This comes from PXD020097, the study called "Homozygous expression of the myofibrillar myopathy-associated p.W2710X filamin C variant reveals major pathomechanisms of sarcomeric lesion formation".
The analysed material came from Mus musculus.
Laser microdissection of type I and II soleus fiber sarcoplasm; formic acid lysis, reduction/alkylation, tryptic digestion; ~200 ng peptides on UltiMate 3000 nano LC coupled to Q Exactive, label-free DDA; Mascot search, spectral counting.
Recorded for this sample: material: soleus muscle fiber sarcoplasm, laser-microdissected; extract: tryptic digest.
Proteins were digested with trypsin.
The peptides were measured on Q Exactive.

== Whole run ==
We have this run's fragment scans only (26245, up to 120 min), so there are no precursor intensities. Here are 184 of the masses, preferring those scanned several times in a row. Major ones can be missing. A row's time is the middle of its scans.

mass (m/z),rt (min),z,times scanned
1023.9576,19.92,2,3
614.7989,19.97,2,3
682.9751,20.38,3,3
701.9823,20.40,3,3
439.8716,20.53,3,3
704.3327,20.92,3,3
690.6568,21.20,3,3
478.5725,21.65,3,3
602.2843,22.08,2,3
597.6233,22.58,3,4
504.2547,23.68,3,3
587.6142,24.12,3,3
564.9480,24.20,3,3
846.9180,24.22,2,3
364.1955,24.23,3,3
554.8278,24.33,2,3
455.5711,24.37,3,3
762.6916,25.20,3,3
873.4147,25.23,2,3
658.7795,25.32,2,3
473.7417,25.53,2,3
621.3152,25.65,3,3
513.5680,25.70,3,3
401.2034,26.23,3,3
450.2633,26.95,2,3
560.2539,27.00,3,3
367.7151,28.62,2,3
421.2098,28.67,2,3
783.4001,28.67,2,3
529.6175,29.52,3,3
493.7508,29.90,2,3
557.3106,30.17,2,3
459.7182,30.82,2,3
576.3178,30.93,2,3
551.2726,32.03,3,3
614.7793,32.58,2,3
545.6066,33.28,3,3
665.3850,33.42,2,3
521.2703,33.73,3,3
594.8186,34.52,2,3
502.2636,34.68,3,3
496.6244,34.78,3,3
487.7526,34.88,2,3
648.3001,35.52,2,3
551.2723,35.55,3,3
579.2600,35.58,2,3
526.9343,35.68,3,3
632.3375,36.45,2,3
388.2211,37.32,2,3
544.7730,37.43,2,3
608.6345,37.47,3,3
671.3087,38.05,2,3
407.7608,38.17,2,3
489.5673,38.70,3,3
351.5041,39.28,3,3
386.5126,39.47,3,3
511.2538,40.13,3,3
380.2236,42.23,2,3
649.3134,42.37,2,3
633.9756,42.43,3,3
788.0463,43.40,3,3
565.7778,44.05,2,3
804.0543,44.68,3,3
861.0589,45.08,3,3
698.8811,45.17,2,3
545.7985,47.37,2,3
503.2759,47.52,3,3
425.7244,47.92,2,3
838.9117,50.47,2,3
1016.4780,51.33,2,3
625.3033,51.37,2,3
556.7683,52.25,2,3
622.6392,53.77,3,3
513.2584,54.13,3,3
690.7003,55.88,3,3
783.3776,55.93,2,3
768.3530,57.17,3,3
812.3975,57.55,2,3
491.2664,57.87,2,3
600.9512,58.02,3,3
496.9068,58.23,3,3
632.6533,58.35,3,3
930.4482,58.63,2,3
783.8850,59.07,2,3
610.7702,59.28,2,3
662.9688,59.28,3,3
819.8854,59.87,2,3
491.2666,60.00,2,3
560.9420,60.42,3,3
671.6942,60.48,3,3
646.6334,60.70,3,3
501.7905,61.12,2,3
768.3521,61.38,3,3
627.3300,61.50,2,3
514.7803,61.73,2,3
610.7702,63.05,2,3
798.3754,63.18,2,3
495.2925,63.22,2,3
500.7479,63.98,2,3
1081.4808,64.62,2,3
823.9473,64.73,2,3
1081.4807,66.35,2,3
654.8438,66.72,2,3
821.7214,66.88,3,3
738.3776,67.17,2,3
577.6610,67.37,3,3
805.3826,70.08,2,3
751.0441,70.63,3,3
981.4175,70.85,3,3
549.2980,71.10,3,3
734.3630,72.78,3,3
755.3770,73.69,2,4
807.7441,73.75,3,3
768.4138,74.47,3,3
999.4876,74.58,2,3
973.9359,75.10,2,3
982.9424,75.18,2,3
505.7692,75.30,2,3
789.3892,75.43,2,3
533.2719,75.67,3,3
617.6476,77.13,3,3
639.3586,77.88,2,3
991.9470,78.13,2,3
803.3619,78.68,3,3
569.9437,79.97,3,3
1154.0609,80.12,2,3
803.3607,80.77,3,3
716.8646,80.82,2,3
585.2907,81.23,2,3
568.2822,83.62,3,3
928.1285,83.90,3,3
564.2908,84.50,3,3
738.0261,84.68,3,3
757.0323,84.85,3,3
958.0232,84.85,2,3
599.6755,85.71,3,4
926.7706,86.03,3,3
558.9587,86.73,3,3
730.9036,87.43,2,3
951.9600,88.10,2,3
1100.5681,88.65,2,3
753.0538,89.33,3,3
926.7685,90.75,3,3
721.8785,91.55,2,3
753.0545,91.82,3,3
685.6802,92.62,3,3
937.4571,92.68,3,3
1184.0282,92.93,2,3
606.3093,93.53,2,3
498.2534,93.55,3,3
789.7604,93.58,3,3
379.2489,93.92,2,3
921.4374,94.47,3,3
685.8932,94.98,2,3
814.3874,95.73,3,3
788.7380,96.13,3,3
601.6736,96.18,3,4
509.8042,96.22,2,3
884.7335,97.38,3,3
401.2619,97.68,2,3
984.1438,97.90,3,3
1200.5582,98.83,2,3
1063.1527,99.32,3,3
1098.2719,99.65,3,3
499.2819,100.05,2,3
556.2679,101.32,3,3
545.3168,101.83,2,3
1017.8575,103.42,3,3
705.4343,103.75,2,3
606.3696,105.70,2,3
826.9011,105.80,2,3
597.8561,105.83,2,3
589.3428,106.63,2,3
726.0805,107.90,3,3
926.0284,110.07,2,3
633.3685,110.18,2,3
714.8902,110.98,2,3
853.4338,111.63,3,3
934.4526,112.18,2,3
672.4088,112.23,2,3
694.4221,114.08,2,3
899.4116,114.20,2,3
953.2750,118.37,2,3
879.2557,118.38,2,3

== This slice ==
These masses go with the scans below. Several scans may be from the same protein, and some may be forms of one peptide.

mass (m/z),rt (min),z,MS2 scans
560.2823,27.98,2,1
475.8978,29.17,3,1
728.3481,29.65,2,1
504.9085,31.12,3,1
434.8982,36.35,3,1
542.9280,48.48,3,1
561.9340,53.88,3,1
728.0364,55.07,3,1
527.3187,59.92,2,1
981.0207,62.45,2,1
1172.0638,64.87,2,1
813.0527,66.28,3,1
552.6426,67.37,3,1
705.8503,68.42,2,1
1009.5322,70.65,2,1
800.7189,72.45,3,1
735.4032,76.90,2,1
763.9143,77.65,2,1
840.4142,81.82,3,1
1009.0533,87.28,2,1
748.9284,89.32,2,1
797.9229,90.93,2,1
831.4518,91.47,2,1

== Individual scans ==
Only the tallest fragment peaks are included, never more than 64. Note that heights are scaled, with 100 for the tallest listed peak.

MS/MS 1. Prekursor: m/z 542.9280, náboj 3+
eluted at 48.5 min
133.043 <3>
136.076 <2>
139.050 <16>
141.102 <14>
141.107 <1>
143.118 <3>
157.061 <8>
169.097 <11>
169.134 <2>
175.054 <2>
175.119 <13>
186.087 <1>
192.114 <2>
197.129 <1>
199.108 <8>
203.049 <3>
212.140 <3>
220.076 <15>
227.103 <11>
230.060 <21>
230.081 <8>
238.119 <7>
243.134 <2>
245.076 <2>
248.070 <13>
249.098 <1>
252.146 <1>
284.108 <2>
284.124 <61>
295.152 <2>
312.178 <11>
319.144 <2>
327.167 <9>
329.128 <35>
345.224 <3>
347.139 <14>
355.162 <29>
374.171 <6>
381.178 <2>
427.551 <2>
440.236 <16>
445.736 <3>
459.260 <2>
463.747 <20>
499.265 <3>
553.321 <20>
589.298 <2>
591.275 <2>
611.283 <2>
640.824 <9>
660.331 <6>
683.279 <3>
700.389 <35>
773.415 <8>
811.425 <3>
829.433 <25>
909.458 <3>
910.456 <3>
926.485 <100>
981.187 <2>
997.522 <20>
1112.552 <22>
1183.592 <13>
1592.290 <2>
Marked peaks: {"y1": 175.119, "y2": 312.178, "y3": 440.236, "y4": 553.321, "y5": 700.389, "y6": 829.433, "y7": 926.485, "y7^2+": 463.747, "y8": 997.522, "y8^2+": 499.265, "y9": 1112.552, "y10": 1183.592, "y11^2+": 640.824, "y11^3+": 427.551, "b2": 248.070, "b3": 347.139, "y2-NH3": 295.152, "y6-H2O": 811.425, "y7-NH3": 909.458, "b2-H2O": 230.060, "b3-H2O": 329.128, "b7-H2O": 683.279, "a1": 133.043, "a2": 220.076, "a3": 319.144, "int(PA-CO)": 141.102, "int(PA)": 169.097, "int(VP-CO)": 169.134, "int(VP)": 197.129, "int(PE-CO)": 199.108, "int(PE)": 227.103, "int(PAD)": 284.124, "int(PADA)": 355.162, "int(PEF)": 374.171, "y7-NH3 M+1": 910.456}
Rank 1: C(cam)SVPADAPEFIQHR [0.99]

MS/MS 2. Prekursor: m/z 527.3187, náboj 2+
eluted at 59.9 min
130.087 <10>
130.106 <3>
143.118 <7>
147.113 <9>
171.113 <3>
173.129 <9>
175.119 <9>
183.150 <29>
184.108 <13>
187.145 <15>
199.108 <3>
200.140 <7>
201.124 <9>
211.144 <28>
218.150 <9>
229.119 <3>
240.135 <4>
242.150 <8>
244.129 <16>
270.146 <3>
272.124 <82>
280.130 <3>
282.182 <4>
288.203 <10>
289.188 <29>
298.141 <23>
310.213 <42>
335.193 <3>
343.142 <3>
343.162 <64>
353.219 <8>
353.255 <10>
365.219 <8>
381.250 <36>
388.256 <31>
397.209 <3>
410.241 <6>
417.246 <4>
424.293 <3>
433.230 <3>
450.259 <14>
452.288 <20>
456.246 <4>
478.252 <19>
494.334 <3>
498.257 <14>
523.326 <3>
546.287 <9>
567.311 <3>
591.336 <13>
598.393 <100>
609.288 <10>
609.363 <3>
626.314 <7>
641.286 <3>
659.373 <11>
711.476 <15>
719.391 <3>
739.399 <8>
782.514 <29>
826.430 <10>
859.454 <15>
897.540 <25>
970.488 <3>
Marked peaks: {"y1": 147.113, "y2": 218.150, "y3": 289.188, "y4": 388.256, "y6": 598.393, "y7": 711.476, "y8": 782.514, "y9": 897.540, "b2": 272.124, "b3": 343.162, "b4": 456.246, "y1-NH3": 130.087, "y2-H2O": 200.140, "y2-NH3": 201.124, "a2": 244.129, "int(VA-CO)": 143.118, "int(VA)": 171.113, "int(IP-CO)": 183.150, "int(IP)": 211.144, "int(VAA)": 242.150, "int(AIP)": 282.182, "int(PIV)": 310.213, "int(PIVA)": 381.250, "int(DAIP)": 397.209, "int(PIVAA)": 452.288}
Rank 1: (cam)-VDAIPIVAAK [0.90]

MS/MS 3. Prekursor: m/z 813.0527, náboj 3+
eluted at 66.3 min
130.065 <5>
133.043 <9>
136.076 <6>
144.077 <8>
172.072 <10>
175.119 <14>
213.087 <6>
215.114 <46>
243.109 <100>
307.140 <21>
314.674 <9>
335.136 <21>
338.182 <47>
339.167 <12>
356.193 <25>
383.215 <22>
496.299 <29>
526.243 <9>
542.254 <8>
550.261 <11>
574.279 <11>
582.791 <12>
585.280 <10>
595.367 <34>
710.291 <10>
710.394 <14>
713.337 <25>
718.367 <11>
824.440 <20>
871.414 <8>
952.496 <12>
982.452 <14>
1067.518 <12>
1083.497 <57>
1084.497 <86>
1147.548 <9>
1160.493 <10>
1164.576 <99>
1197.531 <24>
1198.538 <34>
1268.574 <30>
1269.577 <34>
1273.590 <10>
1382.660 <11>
Marked peaks: {"y1": 175.119, "y3": 383.215, "y4": 496.299, "y5": 595.367, "y6": 710.394, "y7": 824.440, "y8": 952.496, "y9": 1067.518, "y10": 1164.576, "y10^2+": 582.791, "b1": 172.072, "b2": 335.136, "b4": 585.280, "b5": 713.337, "b8": 1160.493, "b9": 1273.590, "y10-NH3": 1147.548, "y10-NH3^2+": 574.279, "b7-H2O": 982.452, "a1": 144.077, "a2": 307.140, "int(PD)": 213.087, "int(QN-CO)": 215.114, "int(QN)": 243.109, "imm(C(cam))": 133.043, "imm(Y)": 136.076}
Rank 1: (cam)-NYLHQWTC(cam)LPDQNDVIHAR [0.90]

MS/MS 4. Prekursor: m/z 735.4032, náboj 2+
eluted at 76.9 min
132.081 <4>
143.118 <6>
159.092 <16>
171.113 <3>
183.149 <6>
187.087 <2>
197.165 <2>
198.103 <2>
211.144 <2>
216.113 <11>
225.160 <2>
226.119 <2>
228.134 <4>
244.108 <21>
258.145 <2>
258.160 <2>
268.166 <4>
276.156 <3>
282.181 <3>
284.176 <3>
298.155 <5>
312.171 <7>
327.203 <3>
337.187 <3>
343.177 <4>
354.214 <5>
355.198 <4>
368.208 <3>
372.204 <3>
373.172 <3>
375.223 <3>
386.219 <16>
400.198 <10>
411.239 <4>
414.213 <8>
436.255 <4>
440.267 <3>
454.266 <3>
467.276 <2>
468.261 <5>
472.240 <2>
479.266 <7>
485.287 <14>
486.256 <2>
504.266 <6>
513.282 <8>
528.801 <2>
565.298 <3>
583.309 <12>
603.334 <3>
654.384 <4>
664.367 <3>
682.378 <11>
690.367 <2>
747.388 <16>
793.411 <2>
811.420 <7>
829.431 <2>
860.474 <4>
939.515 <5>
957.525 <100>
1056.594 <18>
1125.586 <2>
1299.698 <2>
Marked peaks: {"y2": 276.156, "y3": 375.223, "y4": 504.266, "y5": 603.334, "y6": 690.367, "y7": 747.388, "y8": 860.474, "y9": 957.525, "y9^2+": 479.266, "y10": 1056.594, "y10^2+": 528.801, "y12": 1299.698, "b2": 171.113, "b3": 228.134, "b4": 414.213, "b5": 513.282, "y2-H2O": 258.145, "y4-H2O": 486.256, "y9-H2O": 939.515, "a2": 143.118, "a4": 386.219, "a5": 485.287, "int(PI-CO)": 183.149, "int(PI)": 211.144, "int(GW-CO)": 216.113, "int(GW)": 244.108, "int(PIG)": 268.166, "int(GWV)": 343.177, "int(PIGS)": 355.198, "int(GSVE)": 373.172, "int(PIGSV)": 454.266, "int(PIGSVE)": 583.309, "imm(W)": 159.092}
Rank 1: GIGWVPIGSVEVEK [0.98]

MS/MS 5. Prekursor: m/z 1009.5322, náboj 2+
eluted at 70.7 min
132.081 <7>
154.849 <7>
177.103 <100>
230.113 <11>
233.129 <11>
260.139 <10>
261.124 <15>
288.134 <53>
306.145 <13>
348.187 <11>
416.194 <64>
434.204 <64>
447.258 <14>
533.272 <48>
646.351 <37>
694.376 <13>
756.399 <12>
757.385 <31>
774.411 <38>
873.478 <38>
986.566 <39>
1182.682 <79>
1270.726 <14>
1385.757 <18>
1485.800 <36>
Marked peaks: {"y3": 348.187, "y4": 447.258, "y6": 646.351, "y7": 774.411, "y8": 873.478, "y9": 986.566, "y11": 1182.682, "y14": 1485.800, "b2": 306.145, "b3": 434.204, "b4": 533.272, "y7-H2O": 756.399, "y7-NH3": 757.385, "b2-H2O": 288.134, "b3-H2O": 416.194, "a1": 177.103, "int(TQ)": 230.113}
Rank 1: (cam)-FTQVTDSPVLVQAQVNSK [0.75]

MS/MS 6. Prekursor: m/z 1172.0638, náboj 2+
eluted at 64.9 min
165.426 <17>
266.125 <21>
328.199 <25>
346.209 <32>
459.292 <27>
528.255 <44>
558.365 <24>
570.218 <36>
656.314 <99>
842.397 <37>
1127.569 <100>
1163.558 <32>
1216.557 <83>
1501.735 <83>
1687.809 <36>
Marked peaks: {"y3": 346.209, "y4": 459.292, "y5": 558.365, "y10": 1127.569, "y13": 1501.735, "y14": 1687.809, "b4": 528.255, "b5": 656.314, "b6": 842.397, "b9": 1216.557, "y3-H2O": 328.199, "precursor-NH3^2+": 1163.558, "int(HQ)": 266.125, "int(PDQND)": 570.218}
Rank 1: NYLHQWTC(cam)LPDQNDVIQAK [0.90]

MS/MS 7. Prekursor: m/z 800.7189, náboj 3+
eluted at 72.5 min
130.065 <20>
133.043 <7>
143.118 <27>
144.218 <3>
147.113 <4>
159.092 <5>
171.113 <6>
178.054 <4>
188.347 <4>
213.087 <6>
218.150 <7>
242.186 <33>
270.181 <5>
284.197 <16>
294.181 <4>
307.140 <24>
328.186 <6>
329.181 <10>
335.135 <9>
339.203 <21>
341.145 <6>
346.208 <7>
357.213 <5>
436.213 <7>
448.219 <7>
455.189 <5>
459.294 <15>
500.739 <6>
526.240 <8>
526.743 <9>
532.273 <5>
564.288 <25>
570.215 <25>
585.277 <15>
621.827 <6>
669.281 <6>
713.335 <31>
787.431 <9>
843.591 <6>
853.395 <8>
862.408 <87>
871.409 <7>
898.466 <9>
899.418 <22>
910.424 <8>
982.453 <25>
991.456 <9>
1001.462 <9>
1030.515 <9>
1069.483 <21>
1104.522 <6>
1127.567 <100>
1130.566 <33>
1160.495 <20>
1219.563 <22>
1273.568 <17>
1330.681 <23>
Relative to scan 6, this peptide measures about 57.02 Da heavier. Recurring here: that scan's y3, y4 and y10. Shifted by that mass: that scan's b4 to 585.277, b5 to 713.335, b6 to 899.418, b9 to 1273.568.
Marked peaks: {"y1": 147.113, "y2": 218.150, "y3": 346.208, "y4": 459.294, "y7": 787.431, "y9": 1030.515, "y10": 1127.567, "y10^2+": 564.288, "b2": 335.135, "b3": 448.219, "b4": 585.277, "b5": 713.335, "b6": 899.418, "b7^2+": 500.739, "b8": 1160.495, "b9": 1273.568, "y3-NH3": 329.181, "y8-NH3": 898.466, "b7-H2O": 982.453, "a2": 307.140, "int(PD)": 213.087, "int(DVI)": 328.186, "int(PDQ)": 341.145, "int(PDQN)": 455.189, "int(PDQND)": 570.215, "int(PDQNDV)": 669.281, "imm(C(cam))": 133.043, "imm(W)": 159.092}
Rank 1: (cam)-NYLHQWTC(cam)LPDQNDVIQAK [0.70]

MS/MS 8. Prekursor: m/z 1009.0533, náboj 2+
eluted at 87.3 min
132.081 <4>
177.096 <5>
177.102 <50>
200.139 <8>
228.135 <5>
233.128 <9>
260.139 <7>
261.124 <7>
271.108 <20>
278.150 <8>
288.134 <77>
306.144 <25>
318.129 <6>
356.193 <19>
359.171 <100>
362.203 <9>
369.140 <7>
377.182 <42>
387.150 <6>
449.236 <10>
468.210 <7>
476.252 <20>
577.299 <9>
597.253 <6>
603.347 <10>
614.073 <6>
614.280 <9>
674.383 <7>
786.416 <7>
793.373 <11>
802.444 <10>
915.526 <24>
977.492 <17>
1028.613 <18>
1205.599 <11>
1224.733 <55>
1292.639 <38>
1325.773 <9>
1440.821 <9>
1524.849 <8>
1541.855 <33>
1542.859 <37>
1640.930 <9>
Marked peaks: {"y3": 362.203, "y5": 603.347, "y6": 674.383, "y7": 802.444, "y8": 915.526, "y9": 1028.613, "y11": 1224.733, "y12": 1325.773, "y13": 1440.821, "y14": 1541.855, "y15": 1640.930, "b2": 306.144, "b3": 377.182, "b4": 476.252, "b5": 577.299, "b7": 793.373, "b2-H2O": 288.134, "b3-H2O": 359.171, "a1": 177.102, "a2": 278.150, "int(LN-CO)": 200.139, "int(LN)": 228.135, "int(TDT)": 318.129, "int(QLN)": 356.193, "y14 M+1": 1542.859}
Rank 1: (cam)-FTAVTDTPVLLQAQLNTK [0.75]

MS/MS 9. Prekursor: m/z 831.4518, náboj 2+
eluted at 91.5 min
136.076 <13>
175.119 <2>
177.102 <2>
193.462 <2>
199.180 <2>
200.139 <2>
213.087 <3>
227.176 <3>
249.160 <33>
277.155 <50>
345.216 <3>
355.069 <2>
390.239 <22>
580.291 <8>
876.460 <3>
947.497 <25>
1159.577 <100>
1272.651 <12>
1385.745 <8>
Marked peaks: {"y1": 175.119, "y7": 876.460, "y8": 947.497, "y10": 1159.577, "y10^2+": 580.291, "y11": 1272.651, "y12": 1385.745, "b2": 277.155, "b3": 390.239, "a2": 249.160, "int(IL-CO)": 199.180, "int(PD)": 213.087, "int(IL)": 227.176, "imm(Y)": 136.076}
Rank 1: YILLPDAMNIELTR [0.90]

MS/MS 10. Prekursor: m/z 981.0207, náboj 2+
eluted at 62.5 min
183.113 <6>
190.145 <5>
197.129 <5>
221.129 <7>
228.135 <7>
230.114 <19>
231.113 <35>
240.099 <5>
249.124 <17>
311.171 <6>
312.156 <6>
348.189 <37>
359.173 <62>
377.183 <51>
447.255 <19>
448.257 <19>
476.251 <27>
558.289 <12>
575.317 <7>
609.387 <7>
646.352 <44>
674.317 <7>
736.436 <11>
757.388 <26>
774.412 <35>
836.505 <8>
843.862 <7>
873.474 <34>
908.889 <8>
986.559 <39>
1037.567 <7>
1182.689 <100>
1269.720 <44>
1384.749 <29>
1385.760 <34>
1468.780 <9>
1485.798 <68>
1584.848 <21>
Marked peaks: {"y3": 348.189, "y4": 447.255, "y5": 575.317, "y6": 646.352, "y7": 774.412, "y8": 873.474, "y9": 986.559, "y11": 1182.689, "y12": 1269.720, "y13": 1384.749, "y14": 1485.798, "y15": 1584.848, "b2": 249.124, "b3": 377.183, "b4": 476.251, "y5-NH3": 558.289, "y7-NH3": 757.388, "y14-NH3": 1468.780, "b2-H2O": 231.113, "b3-H2O": 359.173, "b6-H2O": 674.317, "a2": 221.129, "a4": 448.257, "int(PV)": 197.129, "int(QV)": 228.135, "int(TQ)": 230.114, "y13 M+1": 1385.760}
Rank 1: FTQVTDSPVLVQAQVNSK [0.99]

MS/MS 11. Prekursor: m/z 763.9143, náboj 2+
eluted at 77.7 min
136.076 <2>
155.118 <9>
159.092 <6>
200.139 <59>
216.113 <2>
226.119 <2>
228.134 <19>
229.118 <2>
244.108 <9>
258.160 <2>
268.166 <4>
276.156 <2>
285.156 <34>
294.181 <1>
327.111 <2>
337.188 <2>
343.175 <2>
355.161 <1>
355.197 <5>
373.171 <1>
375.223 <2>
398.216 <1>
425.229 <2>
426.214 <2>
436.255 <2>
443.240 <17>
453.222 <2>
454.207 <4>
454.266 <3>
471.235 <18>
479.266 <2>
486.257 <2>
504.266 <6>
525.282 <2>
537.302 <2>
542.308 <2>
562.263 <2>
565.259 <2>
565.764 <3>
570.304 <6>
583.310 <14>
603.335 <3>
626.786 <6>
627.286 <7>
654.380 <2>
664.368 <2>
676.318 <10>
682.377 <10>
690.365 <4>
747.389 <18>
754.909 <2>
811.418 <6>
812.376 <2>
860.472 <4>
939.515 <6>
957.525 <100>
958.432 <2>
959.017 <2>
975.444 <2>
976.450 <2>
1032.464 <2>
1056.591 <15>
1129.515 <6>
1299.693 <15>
Relative to scan 4, this peptide measures about 57.02 Da heavier. Recurring here: scan 4's y5, y6, y7, y8, y9, y9^2+, y10 and y12. Moved by the same mass: that scan's b2 to 228.134, b3 to 285.156, b4 to 471.235, b5 to 570.304.
Marked peaks: {"y2": 276.156, "y3": 375.223, "y4": 504.266, "y5": 603.335, "y6": 690.365, "y7": 747.389, "y8": 860.472, "y9": 957.525, "y9^2+": 479.266, "y10": 1056.591, "y12": 1299.693, "b2": 228.134, "b3": 285.156, "b4": 471.235, "b5": 570.304, "y4-H2O": 486.257, "y9-H2O": 939.515, "b4-H2O": 453.222, "a2": 200.139, "a4": 443.240, "a5": 542.308, "precursor-H2O^2+": 754.909, "int(GW-CO)": 216.113, "int(VE)": 229.118, "int(GW)": 244.108, "int(PIG)": 268.166, "int(GWV)": 343.175, "int(PIGS)": 355.197, "int(GSVE)": 373.171, "int(PIGSV)": 454.266, "int(PIGSVE)": 583.310, "imm(W)": 159.092}
Rank 1: (cam)-GIGWVPIGSVEVEK [0.65]

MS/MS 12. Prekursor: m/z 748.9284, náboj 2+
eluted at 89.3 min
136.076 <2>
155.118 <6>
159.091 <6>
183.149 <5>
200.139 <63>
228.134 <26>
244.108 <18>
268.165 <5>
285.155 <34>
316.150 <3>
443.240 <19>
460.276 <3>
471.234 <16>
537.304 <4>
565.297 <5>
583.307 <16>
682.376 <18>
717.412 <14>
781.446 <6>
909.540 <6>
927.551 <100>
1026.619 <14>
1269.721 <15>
Marked peaks: {"y4": 460.276, "y7": 717.412, "y9": 927.551, "y10": 1026.619, "y12": 1269.721, "b2": 228.134, "b3": 285.155, "b4": 471.234, "y9-H2O": 909.540, "a2": 200.139, "a4": 443.240, "int(GW)": 244.108, "int(PIG)": 268.165, "int(SLD)": 316.150, "int(PIGSLD)": 583.307, "imm(W)": 159.091}
Rank 1: (cam)-GIGWVPIGSLDVVK [0.35]

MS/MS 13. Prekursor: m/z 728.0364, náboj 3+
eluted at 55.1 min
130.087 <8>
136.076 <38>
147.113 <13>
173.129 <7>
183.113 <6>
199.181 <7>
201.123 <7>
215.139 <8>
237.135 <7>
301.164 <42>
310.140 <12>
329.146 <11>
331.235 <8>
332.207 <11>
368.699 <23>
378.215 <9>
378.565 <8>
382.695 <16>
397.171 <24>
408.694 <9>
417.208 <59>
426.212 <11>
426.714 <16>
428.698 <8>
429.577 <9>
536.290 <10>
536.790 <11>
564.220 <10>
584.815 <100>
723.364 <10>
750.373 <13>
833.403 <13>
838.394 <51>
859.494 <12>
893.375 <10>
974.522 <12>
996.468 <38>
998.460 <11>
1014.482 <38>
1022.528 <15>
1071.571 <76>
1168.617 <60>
Marked peaks: {"y1": 147.113, "y3": 331.235, "y8": 859.494, "y9": 974.522, "y10": 1071.571, "y10^2+": 536.290, "y11": 1168.617, "y11^2+": 584.815, "b2": 237.135, "b5^2+": 301.164, "b6^2+": 382.695, "b7^2+": 426.212, "b8": 1014.482, "y1-NH3": 130.087, "y2-NH3": 201.123, "b3-H2O": 332.207, "b7-H2O": 833.403, "b7-H2O^2+": 417.208, "b8-H2O": 996.468, "int(PPD)": 310.140, "int(NVD)": 329.146, "int(PPDS)": 397.171, "imm(Y)": 136.076, "y10^2+ M+1": 536.790}
Rank 1: HVLHNYSYPPDSINVDLAK [0.99]

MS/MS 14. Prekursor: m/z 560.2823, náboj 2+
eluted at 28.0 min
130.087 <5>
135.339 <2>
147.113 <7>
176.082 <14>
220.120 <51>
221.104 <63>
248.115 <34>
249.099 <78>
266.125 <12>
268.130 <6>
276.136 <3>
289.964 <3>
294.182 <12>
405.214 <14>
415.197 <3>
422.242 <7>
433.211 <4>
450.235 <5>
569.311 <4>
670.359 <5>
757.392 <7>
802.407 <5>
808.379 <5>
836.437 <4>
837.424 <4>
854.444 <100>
Marked peaks: {"y1": 147.113, "y2": 294.182, "y3": 422.242, "y4": 569.311, "y5": 670.359, "y6": 757.392, "y7": 854.444, "b2": 266.125, "b5^2+": 276.136, "y1-NH3": 130.087, "y3-NH3": 405.214, "y7-H2O": 836.437, "y7-NH3": 837.424, "b2-H2O": 248.115, "b2-NH3": 249.099, "b7-H2O": 808.379, "int(PSTF)": 433.211}
Rank 1: QHPSTFQFK [0.99]

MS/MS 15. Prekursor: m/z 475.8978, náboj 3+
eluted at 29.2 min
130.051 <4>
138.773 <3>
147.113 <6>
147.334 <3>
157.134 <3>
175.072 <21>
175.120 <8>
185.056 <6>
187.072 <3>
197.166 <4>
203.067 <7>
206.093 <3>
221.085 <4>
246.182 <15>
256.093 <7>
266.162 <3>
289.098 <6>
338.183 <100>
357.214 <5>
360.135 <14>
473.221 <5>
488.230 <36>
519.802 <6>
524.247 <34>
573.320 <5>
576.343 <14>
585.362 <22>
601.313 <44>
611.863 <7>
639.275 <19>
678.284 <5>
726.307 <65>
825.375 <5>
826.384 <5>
Marked peaks: {"y1": 175.120, "y2": 338.183, "y4": 524.247, "y5": 639.275, "y6": 726.307, "y7": 825.375, "b4": 488.230, "b5": 601.313, "a5": 573.320, "int(SD-CO)": 175.072, "int(SD-H2O)": 185.056, "int(DA)": 187.072, "int(SD)": 203.067, "int(C(cam)Q)": 289.098, "int(C(cam)QA)": 360.135, "int(C(cam)QAL)": 473.221, "y7 M+1": 826.384}
Rank 1: KC(cam)QALVSDADYR [0.99]

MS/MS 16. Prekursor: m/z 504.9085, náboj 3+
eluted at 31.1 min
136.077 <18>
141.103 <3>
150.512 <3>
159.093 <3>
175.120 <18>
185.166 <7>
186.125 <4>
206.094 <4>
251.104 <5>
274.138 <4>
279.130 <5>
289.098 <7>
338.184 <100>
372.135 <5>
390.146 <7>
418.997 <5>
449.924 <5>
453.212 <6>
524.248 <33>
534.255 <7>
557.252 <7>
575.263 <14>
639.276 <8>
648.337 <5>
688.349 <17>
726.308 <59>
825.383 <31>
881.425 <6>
Marked peaks: {"y1": 175.120, "y2": 338.184, "y3": 453.212, "y4": 524.248, "y5": 639.276, "y6": 726.308, "y7": 825.383, "b1": 186.125, "b4": 575.263, "b5": 688.349, "b4-H2O": 557.252, "b4-H2O^2+": 279.130, "int(C(cam)Q)": 289.098, "int(C(cam)QT-H2O)": 372.135, "int(C(cam)QT)": 390.146, "imm(Y)": 136.077}
Rank 1: (cam)-KC(cam)QTLVSDADYR [0.85]

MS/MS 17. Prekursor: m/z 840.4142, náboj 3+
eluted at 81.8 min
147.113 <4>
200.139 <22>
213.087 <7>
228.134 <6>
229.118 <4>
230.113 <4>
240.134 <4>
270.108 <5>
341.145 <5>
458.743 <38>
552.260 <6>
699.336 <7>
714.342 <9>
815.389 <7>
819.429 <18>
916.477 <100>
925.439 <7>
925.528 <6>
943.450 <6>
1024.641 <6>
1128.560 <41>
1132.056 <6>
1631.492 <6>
Marked peaks: {"y1": 147.113, "y7": 819.429, "y8": 916.477, "y8^2+": 458.743, "y10": 1128.560, "b2": 228.134, "b6": 714.342, "b7": 815.389, "b8": 943.450, "b8-H2O": 925.439, "a2": 200.139, "int(PD)": 213.087, "int(EV)": 229.118, "int(QT)": 230.113, "int(PPEVEF)": 699.336}
Rank 1: (cam)-GLTEQQTQFTSLPDPPEVEFAK [0.35]

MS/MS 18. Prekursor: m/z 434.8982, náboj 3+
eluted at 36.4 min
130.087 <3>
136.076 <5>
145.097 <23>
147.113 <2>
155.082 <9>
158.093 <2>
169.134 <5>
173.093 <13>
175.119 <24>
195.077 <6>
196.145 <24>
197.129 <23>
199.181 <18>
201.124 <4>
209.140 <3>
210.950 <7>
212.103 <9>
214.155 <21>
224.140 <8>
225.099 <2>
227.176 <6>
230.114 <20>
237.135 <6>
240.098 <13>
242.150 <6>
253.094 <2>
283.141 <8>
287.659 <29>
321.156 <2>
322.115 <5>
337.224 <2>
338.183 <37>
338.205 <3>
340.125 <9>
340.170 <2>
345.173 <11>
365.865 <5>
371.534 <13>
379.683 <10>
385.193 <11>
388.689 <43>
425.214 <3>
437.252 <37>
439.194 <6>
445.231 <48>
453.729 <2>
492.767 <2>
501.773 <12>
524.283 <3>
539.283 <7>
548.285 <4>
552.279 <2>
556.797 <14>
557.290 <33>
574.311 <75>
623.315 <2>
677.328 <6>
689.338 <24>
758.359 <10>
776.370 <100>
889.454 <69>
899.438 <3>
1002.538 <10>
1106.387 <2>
Marked peaks: {"y1": 175.119, "y2": 338.183, "y3": 437.252, "y4": 574.311, "y4^2+": 287.659, "y5": 689.338, "y5^2+": 345.173, "y6": 776.370, "y6^2+": 388.689, "y7": 889.454, "y7^2+": 445.231, "y8": 1002.538, "y8^2+": 501.773, "b2": 173.093, "y1-NH3": 158.093, "y2-NH3": 321.156, "y4-NH3": 557.290, "y6-H2O": 758.359, "y6-H2O^2+": 379.683, "y8-H2O^2+": 492.767, "y9-H2O^2+": 556.797, "b2-H2O": 155.082, "b3-H2O": 283.141, "a2": 145.097, "int(IL-CO)": 199.181, "int(LS)": 201.124, "int(HV-CO)": 209.140, "int(TQ-H2O)": 212.103, "int(QI-CO)": 214.155, "int(DH-CO)": 225.099, "int(IL)": 227.176, "int(TQ)": 230.114, "int(HV)": 237.135, "int(QI)": 242.150, "int(DH)": 253.094, "int(SDH-H2O)": 322.115, "int(SDH)": 340.125, "int(SDHV)": 439.194, "imm(Y)": 136.076}
Rank 1: ATQILSDHVYR [0.99]

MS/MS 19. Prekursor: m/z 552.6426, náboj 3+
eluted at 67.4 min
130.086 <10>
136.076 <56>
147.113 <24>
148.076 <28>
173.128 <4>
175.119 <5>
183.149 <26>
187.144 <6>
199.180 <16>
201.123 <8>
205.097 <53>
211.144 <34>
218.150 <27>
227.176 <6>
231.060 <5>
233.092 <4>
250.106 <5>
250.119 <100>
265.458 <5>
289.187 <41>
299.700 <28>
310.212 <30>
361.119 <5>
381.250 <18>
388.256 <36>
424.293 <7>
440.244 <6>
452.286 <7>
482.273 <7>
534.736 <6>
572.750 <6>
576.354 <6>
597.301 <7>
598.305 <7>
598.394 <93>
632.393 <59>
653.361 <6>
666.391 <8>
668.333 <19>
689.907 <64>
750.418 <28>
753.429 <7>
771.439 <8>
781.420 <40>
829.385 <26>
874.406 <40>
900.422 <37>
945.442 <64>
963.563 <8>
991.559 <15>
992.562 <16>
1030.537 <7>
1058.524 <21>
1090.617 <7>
Marked peaks: {"y1": 147.113, "y2": 218.150, "y3": 289.187, "y4": 388.256, "y6": 598.394, "y6^2+": 299.700, "y12^2+": 632.393, "y13^2+": 689.907, "y14^2+": 771.439, "b7": 874.406, "b8": 945.442, "b9": 1058.524, "y1-NH3": 130.086, "y2-NH3": 201.123, "a2": 250.119, "a9": 1030.537, "int(IP-CO)": 183.149, "int(IP)": 211.144, "int(PIV)": 310.212, "int(PIVA)": 381.250, "int(PIVAA)": 452.286, "int(DLRP)": 482.273, "imm(Y)": 136.076}
Rank 1: (cam)-GYDLRPDAIPIVAAK [0.80]

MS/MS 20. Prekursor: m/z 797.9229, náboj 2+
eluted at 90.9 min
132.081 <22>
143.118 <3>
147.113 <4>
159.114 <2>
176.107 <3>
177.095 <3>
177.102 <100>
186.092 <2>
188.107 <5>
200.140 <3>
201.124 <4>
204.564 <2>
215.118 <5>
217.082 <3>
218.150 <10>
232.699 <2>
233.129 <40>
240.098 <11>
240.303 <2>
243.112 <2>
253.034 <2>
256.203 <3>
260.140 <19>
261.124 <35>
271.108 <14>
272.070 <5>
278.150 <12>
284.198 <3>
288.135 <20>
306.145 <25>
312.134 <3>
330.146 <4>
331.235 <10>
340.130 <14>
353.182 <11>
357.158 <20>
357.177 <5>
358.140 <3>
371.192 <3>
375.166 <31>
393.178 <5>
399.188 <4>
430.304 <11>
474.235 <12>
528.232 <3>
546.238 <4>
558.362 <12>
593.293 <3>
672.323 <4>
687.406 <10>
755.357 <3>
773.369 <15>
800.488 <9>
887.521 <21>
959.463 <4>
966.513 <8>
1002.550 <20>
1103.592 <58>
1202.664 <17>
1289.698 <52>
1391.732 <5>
Marked peaks: {"y1": 147.113, "y2": 218.150, "y3": 331.235, "y4": 430.304, "y5": 558.362, "y6": 687.406, "y7": 800.488, "y8": 887.521, "y9": 1002.550, "y10": 1103.592, "y11": 1202.664, "y12": 1289.698, "b2": 306.145, "b3": 393.178, "b5": 593.293, "y2-H2O": 200.140, "y2-NH3": 201.124, "b2-H2O": 288.135, "b3-H2O": 375.166, "b4-H2O": 474.235, "a1": 177.102, "a2": 278.150, "int(TD)": 217.082, "int(VLA)": 284.198, "int(LEQ-H2O)": 353.182, "int(EQV)": 357.177, "int(LEQ)": 371.192}
Rank 1: (cam)-FTSVTDSLEQVLAK [0.70]

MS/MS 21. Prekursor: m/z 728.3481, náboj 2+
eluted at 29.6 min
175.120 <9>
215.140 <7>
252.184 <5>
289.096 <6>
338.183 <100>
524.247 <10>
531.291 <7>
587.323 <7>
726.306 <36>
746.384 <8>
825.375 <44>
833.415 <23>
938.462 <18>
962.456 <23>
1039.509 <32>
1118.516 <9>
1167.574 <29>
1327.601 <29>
Relative to scan 16, the neutral mass is about 57.02 Da lighter. Recurring here: that scan's y1, y2, y4, y6 and y7.
Marked peaks: {"y1": 175.120, "y2": 338.183, "y4": 524.247, "y6": 726.306, "y7": 825.375, "y8": 938.462, "y9": 1039.509, "y10": 1167.574, "y11": 1327.601, "b10": 1118.516, "int(TL)": 215.140, "int(C(cam)Q)": 289.096}
Rank 1: KC(cam)QTLVSDADYR [0.99]

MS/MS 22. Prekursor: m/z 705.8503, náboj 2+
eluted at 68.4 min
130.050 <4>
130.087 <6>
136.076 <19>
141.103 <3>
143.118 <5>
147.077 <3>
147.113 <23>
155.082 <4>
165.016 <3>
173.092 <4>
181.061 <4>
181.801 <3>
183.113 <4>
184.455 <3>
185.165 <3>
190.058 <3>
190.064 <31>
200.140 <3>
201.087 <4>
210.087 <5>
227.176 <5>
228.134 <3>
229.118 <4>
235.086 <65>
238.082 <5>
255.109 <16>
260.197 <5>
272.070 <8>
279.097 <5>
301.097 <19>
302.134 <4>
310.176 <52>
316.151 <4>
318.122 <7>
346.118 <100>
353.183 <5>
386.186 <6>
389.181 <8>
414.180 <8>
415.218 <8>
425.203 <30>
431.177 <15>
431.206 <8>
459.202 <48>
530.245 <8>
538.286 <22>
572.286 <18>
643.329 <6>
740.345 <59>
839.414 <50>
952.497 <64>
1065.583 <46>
Marked peaks: {"y1": 147.113, "y2": 310.176, "y3": 425.203, "y4": 538.286, "y6": 740.345, "y7": 839.414, "y8": 952.497, "y9": 1065.583, "b2": 346.118, "b3": 459.202, "b4": 572.286, "y1-NH3": 130.087, "a1": 190.064, "a2": 318.122, "a3": 431.206, "int(IL)": 227.176, "int(DI)": 229.118, "int(DY)": 279.097, "int(VSD)": 302.134, "int(SDI)": 316.151, "int(LVSD)": 415.218, "int(SDID)": 431.177, "imm(Y)": 136.076}
Rank 1: (cam)-C(cam)QILVSDIDYK [0.75]

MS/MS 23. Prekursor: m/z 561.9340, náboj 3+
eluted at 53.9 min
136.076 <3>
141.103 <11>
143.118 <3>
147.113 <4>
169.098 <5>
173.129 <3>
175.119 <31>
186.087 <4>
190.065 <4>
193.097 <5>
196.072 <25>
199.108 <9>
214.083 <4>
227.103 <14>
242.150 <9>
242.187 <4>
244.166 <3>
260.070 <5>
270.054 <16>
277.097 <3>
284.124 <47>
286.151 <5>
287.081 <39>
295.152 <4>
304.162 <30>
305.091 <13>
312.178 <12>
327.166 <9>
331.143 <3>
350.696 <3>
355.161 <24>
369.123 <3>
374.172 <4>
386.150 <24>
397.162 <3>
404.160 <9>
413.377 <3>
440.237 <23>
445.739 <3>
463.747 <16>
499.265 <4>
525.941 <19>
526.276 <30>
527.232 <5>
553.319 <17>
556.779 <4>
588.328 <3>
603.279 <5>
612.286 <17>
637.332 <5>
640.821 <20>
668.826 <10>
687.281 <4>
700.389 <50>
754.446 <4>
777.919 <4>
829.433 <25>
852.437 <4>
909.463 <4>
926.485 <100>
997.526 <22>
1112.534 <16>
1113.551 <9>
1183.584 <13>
Compared with scan 1, this peptide measures about 57.02 Da heavier. The peaks in common include that scan's y5, y6, y7, y7^2+, y8, y8^2+, y10 and y11^2+. Shifted by that mass: scan 1's b2 to 305.091, b3 to 404.160.
Marked peaks: {"y1": 175.119, "y2": 312.178, "y3": 440.237, "y4": 553.319, "y5": 700.389, "y5^2+": 350.696, "y6": 829.433, "y7": 926.485, "y7^2+": 463.747, "y8": 997.526, "y8^2+": 499.265, "y9^2+": 556.779, "y10": 1183.584, "y11^2+": 640.821, "b2": 305.091, "b3": 404.160, "b6": 687.281, "y2-NH3": 295.152, "y7-NH3": 909.463, "b2-H2O": 287.081, "b3-H2O": 386.150, "a1": 190.065, "a2": 277.097, "int(PA-CO)": 141.103, "int(PA)": 169.098, "int(PE-CO)": 199.108, "int(PE)": 227.103, "int(IQ)": 242.150, "int(PAD)": 284.124, "int(PADA)": 355.161, "int(PEF)": 374.172, "int(FIQH)": 526.276}
Rank 1: (cam)-C(cam)SVPADAPEFIQHR [0.75]

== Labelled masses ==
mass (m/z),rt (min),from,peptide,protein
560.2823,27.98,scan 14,QHPSTFQFK,Neb
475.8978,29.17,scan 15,KC(cam)QALVSDADYR,Neb
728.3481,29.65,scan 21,KC(cam)QTLVSDADYR,Neb
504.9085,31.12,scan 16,(cam)-KC(cam)QTLVSDADYR,Neb
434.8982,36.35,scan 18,ATQILSDHVYR,Neb
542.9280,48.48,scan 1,C(cam)SVPADAPEFIQHR,Neb
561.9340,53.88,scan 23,(cam)-C(cam)SVPADAPEFIQHR (uncertain),"Neb, if the peptide is right"
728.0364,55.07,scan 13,HVLHNYSYPPDSINVDLAK,Neb
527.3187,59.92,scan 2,(cam)-VDAIPIVAAK,Neb
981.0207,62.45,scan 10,FTQVTDSPVLVQAQVNSK,Neb
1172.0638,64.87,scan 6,NYLHQWTC(cam)LPDQNDVIQAK,Neb
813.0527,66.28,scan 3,(cam)-NYLHQWTC(cam)LPDQNDVIHAR,Neb
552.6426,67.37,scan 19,(cam)-GYDLRPDAIPIVAAK (uncertain),"Neb, if the peptide is right"
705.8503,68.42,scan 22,(cam)-C(cam)QILVSDIDYK (uncertain),"Neb, if the peptide is right"
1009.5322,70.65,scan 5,(cam)-FTQVTDSPVLVQAQVNSK (uncertain),"Neb, if the peptide is right"
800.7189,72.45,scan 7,(cam)-NYLHQWTC(cam)LPDQNDVIQAK (uncertain),"Neb, if the peptide is right"
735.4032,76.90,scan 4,GIGWVPIGSVEVEK,Neb
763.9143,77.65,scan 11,(cam)-GIGWVPIGSVEVEK (uncertain),"Neb, if the peptide is right"
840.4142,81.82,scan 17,(cam)-GLTEQQTQFTSLPDPPEVEFAK (only a guess),"Neb, if the peptide is right"
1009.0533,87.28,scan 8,(cam)-FTAVTDTPVLLQAQLNTK (uncertain),"Neb, if the peptide is right"
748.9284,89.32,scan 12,(cam)-GIGWVPIGSLDVVK (only a guess),"Neb, if the peptide is right"
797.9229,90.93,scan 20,(cam)-FTSVTDSLEQVLAK (uncertain),"Neb, if the peptide is right"
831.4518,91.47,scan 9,YILLPDAMNIELTR,Neb

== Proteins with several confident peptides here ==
- Scans 1, 2, 3, 4, 6, 9, 10, 13, 14, 15, 16, 18 and 21: 12 peptides of Nebulin (Neb, A0A571BF46). These scans cover residues 497-514, 779-792, 914-932, 2139-2152, 2201-2209, 2366-2396, 2609-2639, 2676-2686, 3255-3264 and 3874-3887 of its 7488 residues. Scans 5, 7, 8, 11, 12, 17, 19, 20, 22 and 23 may belong here too.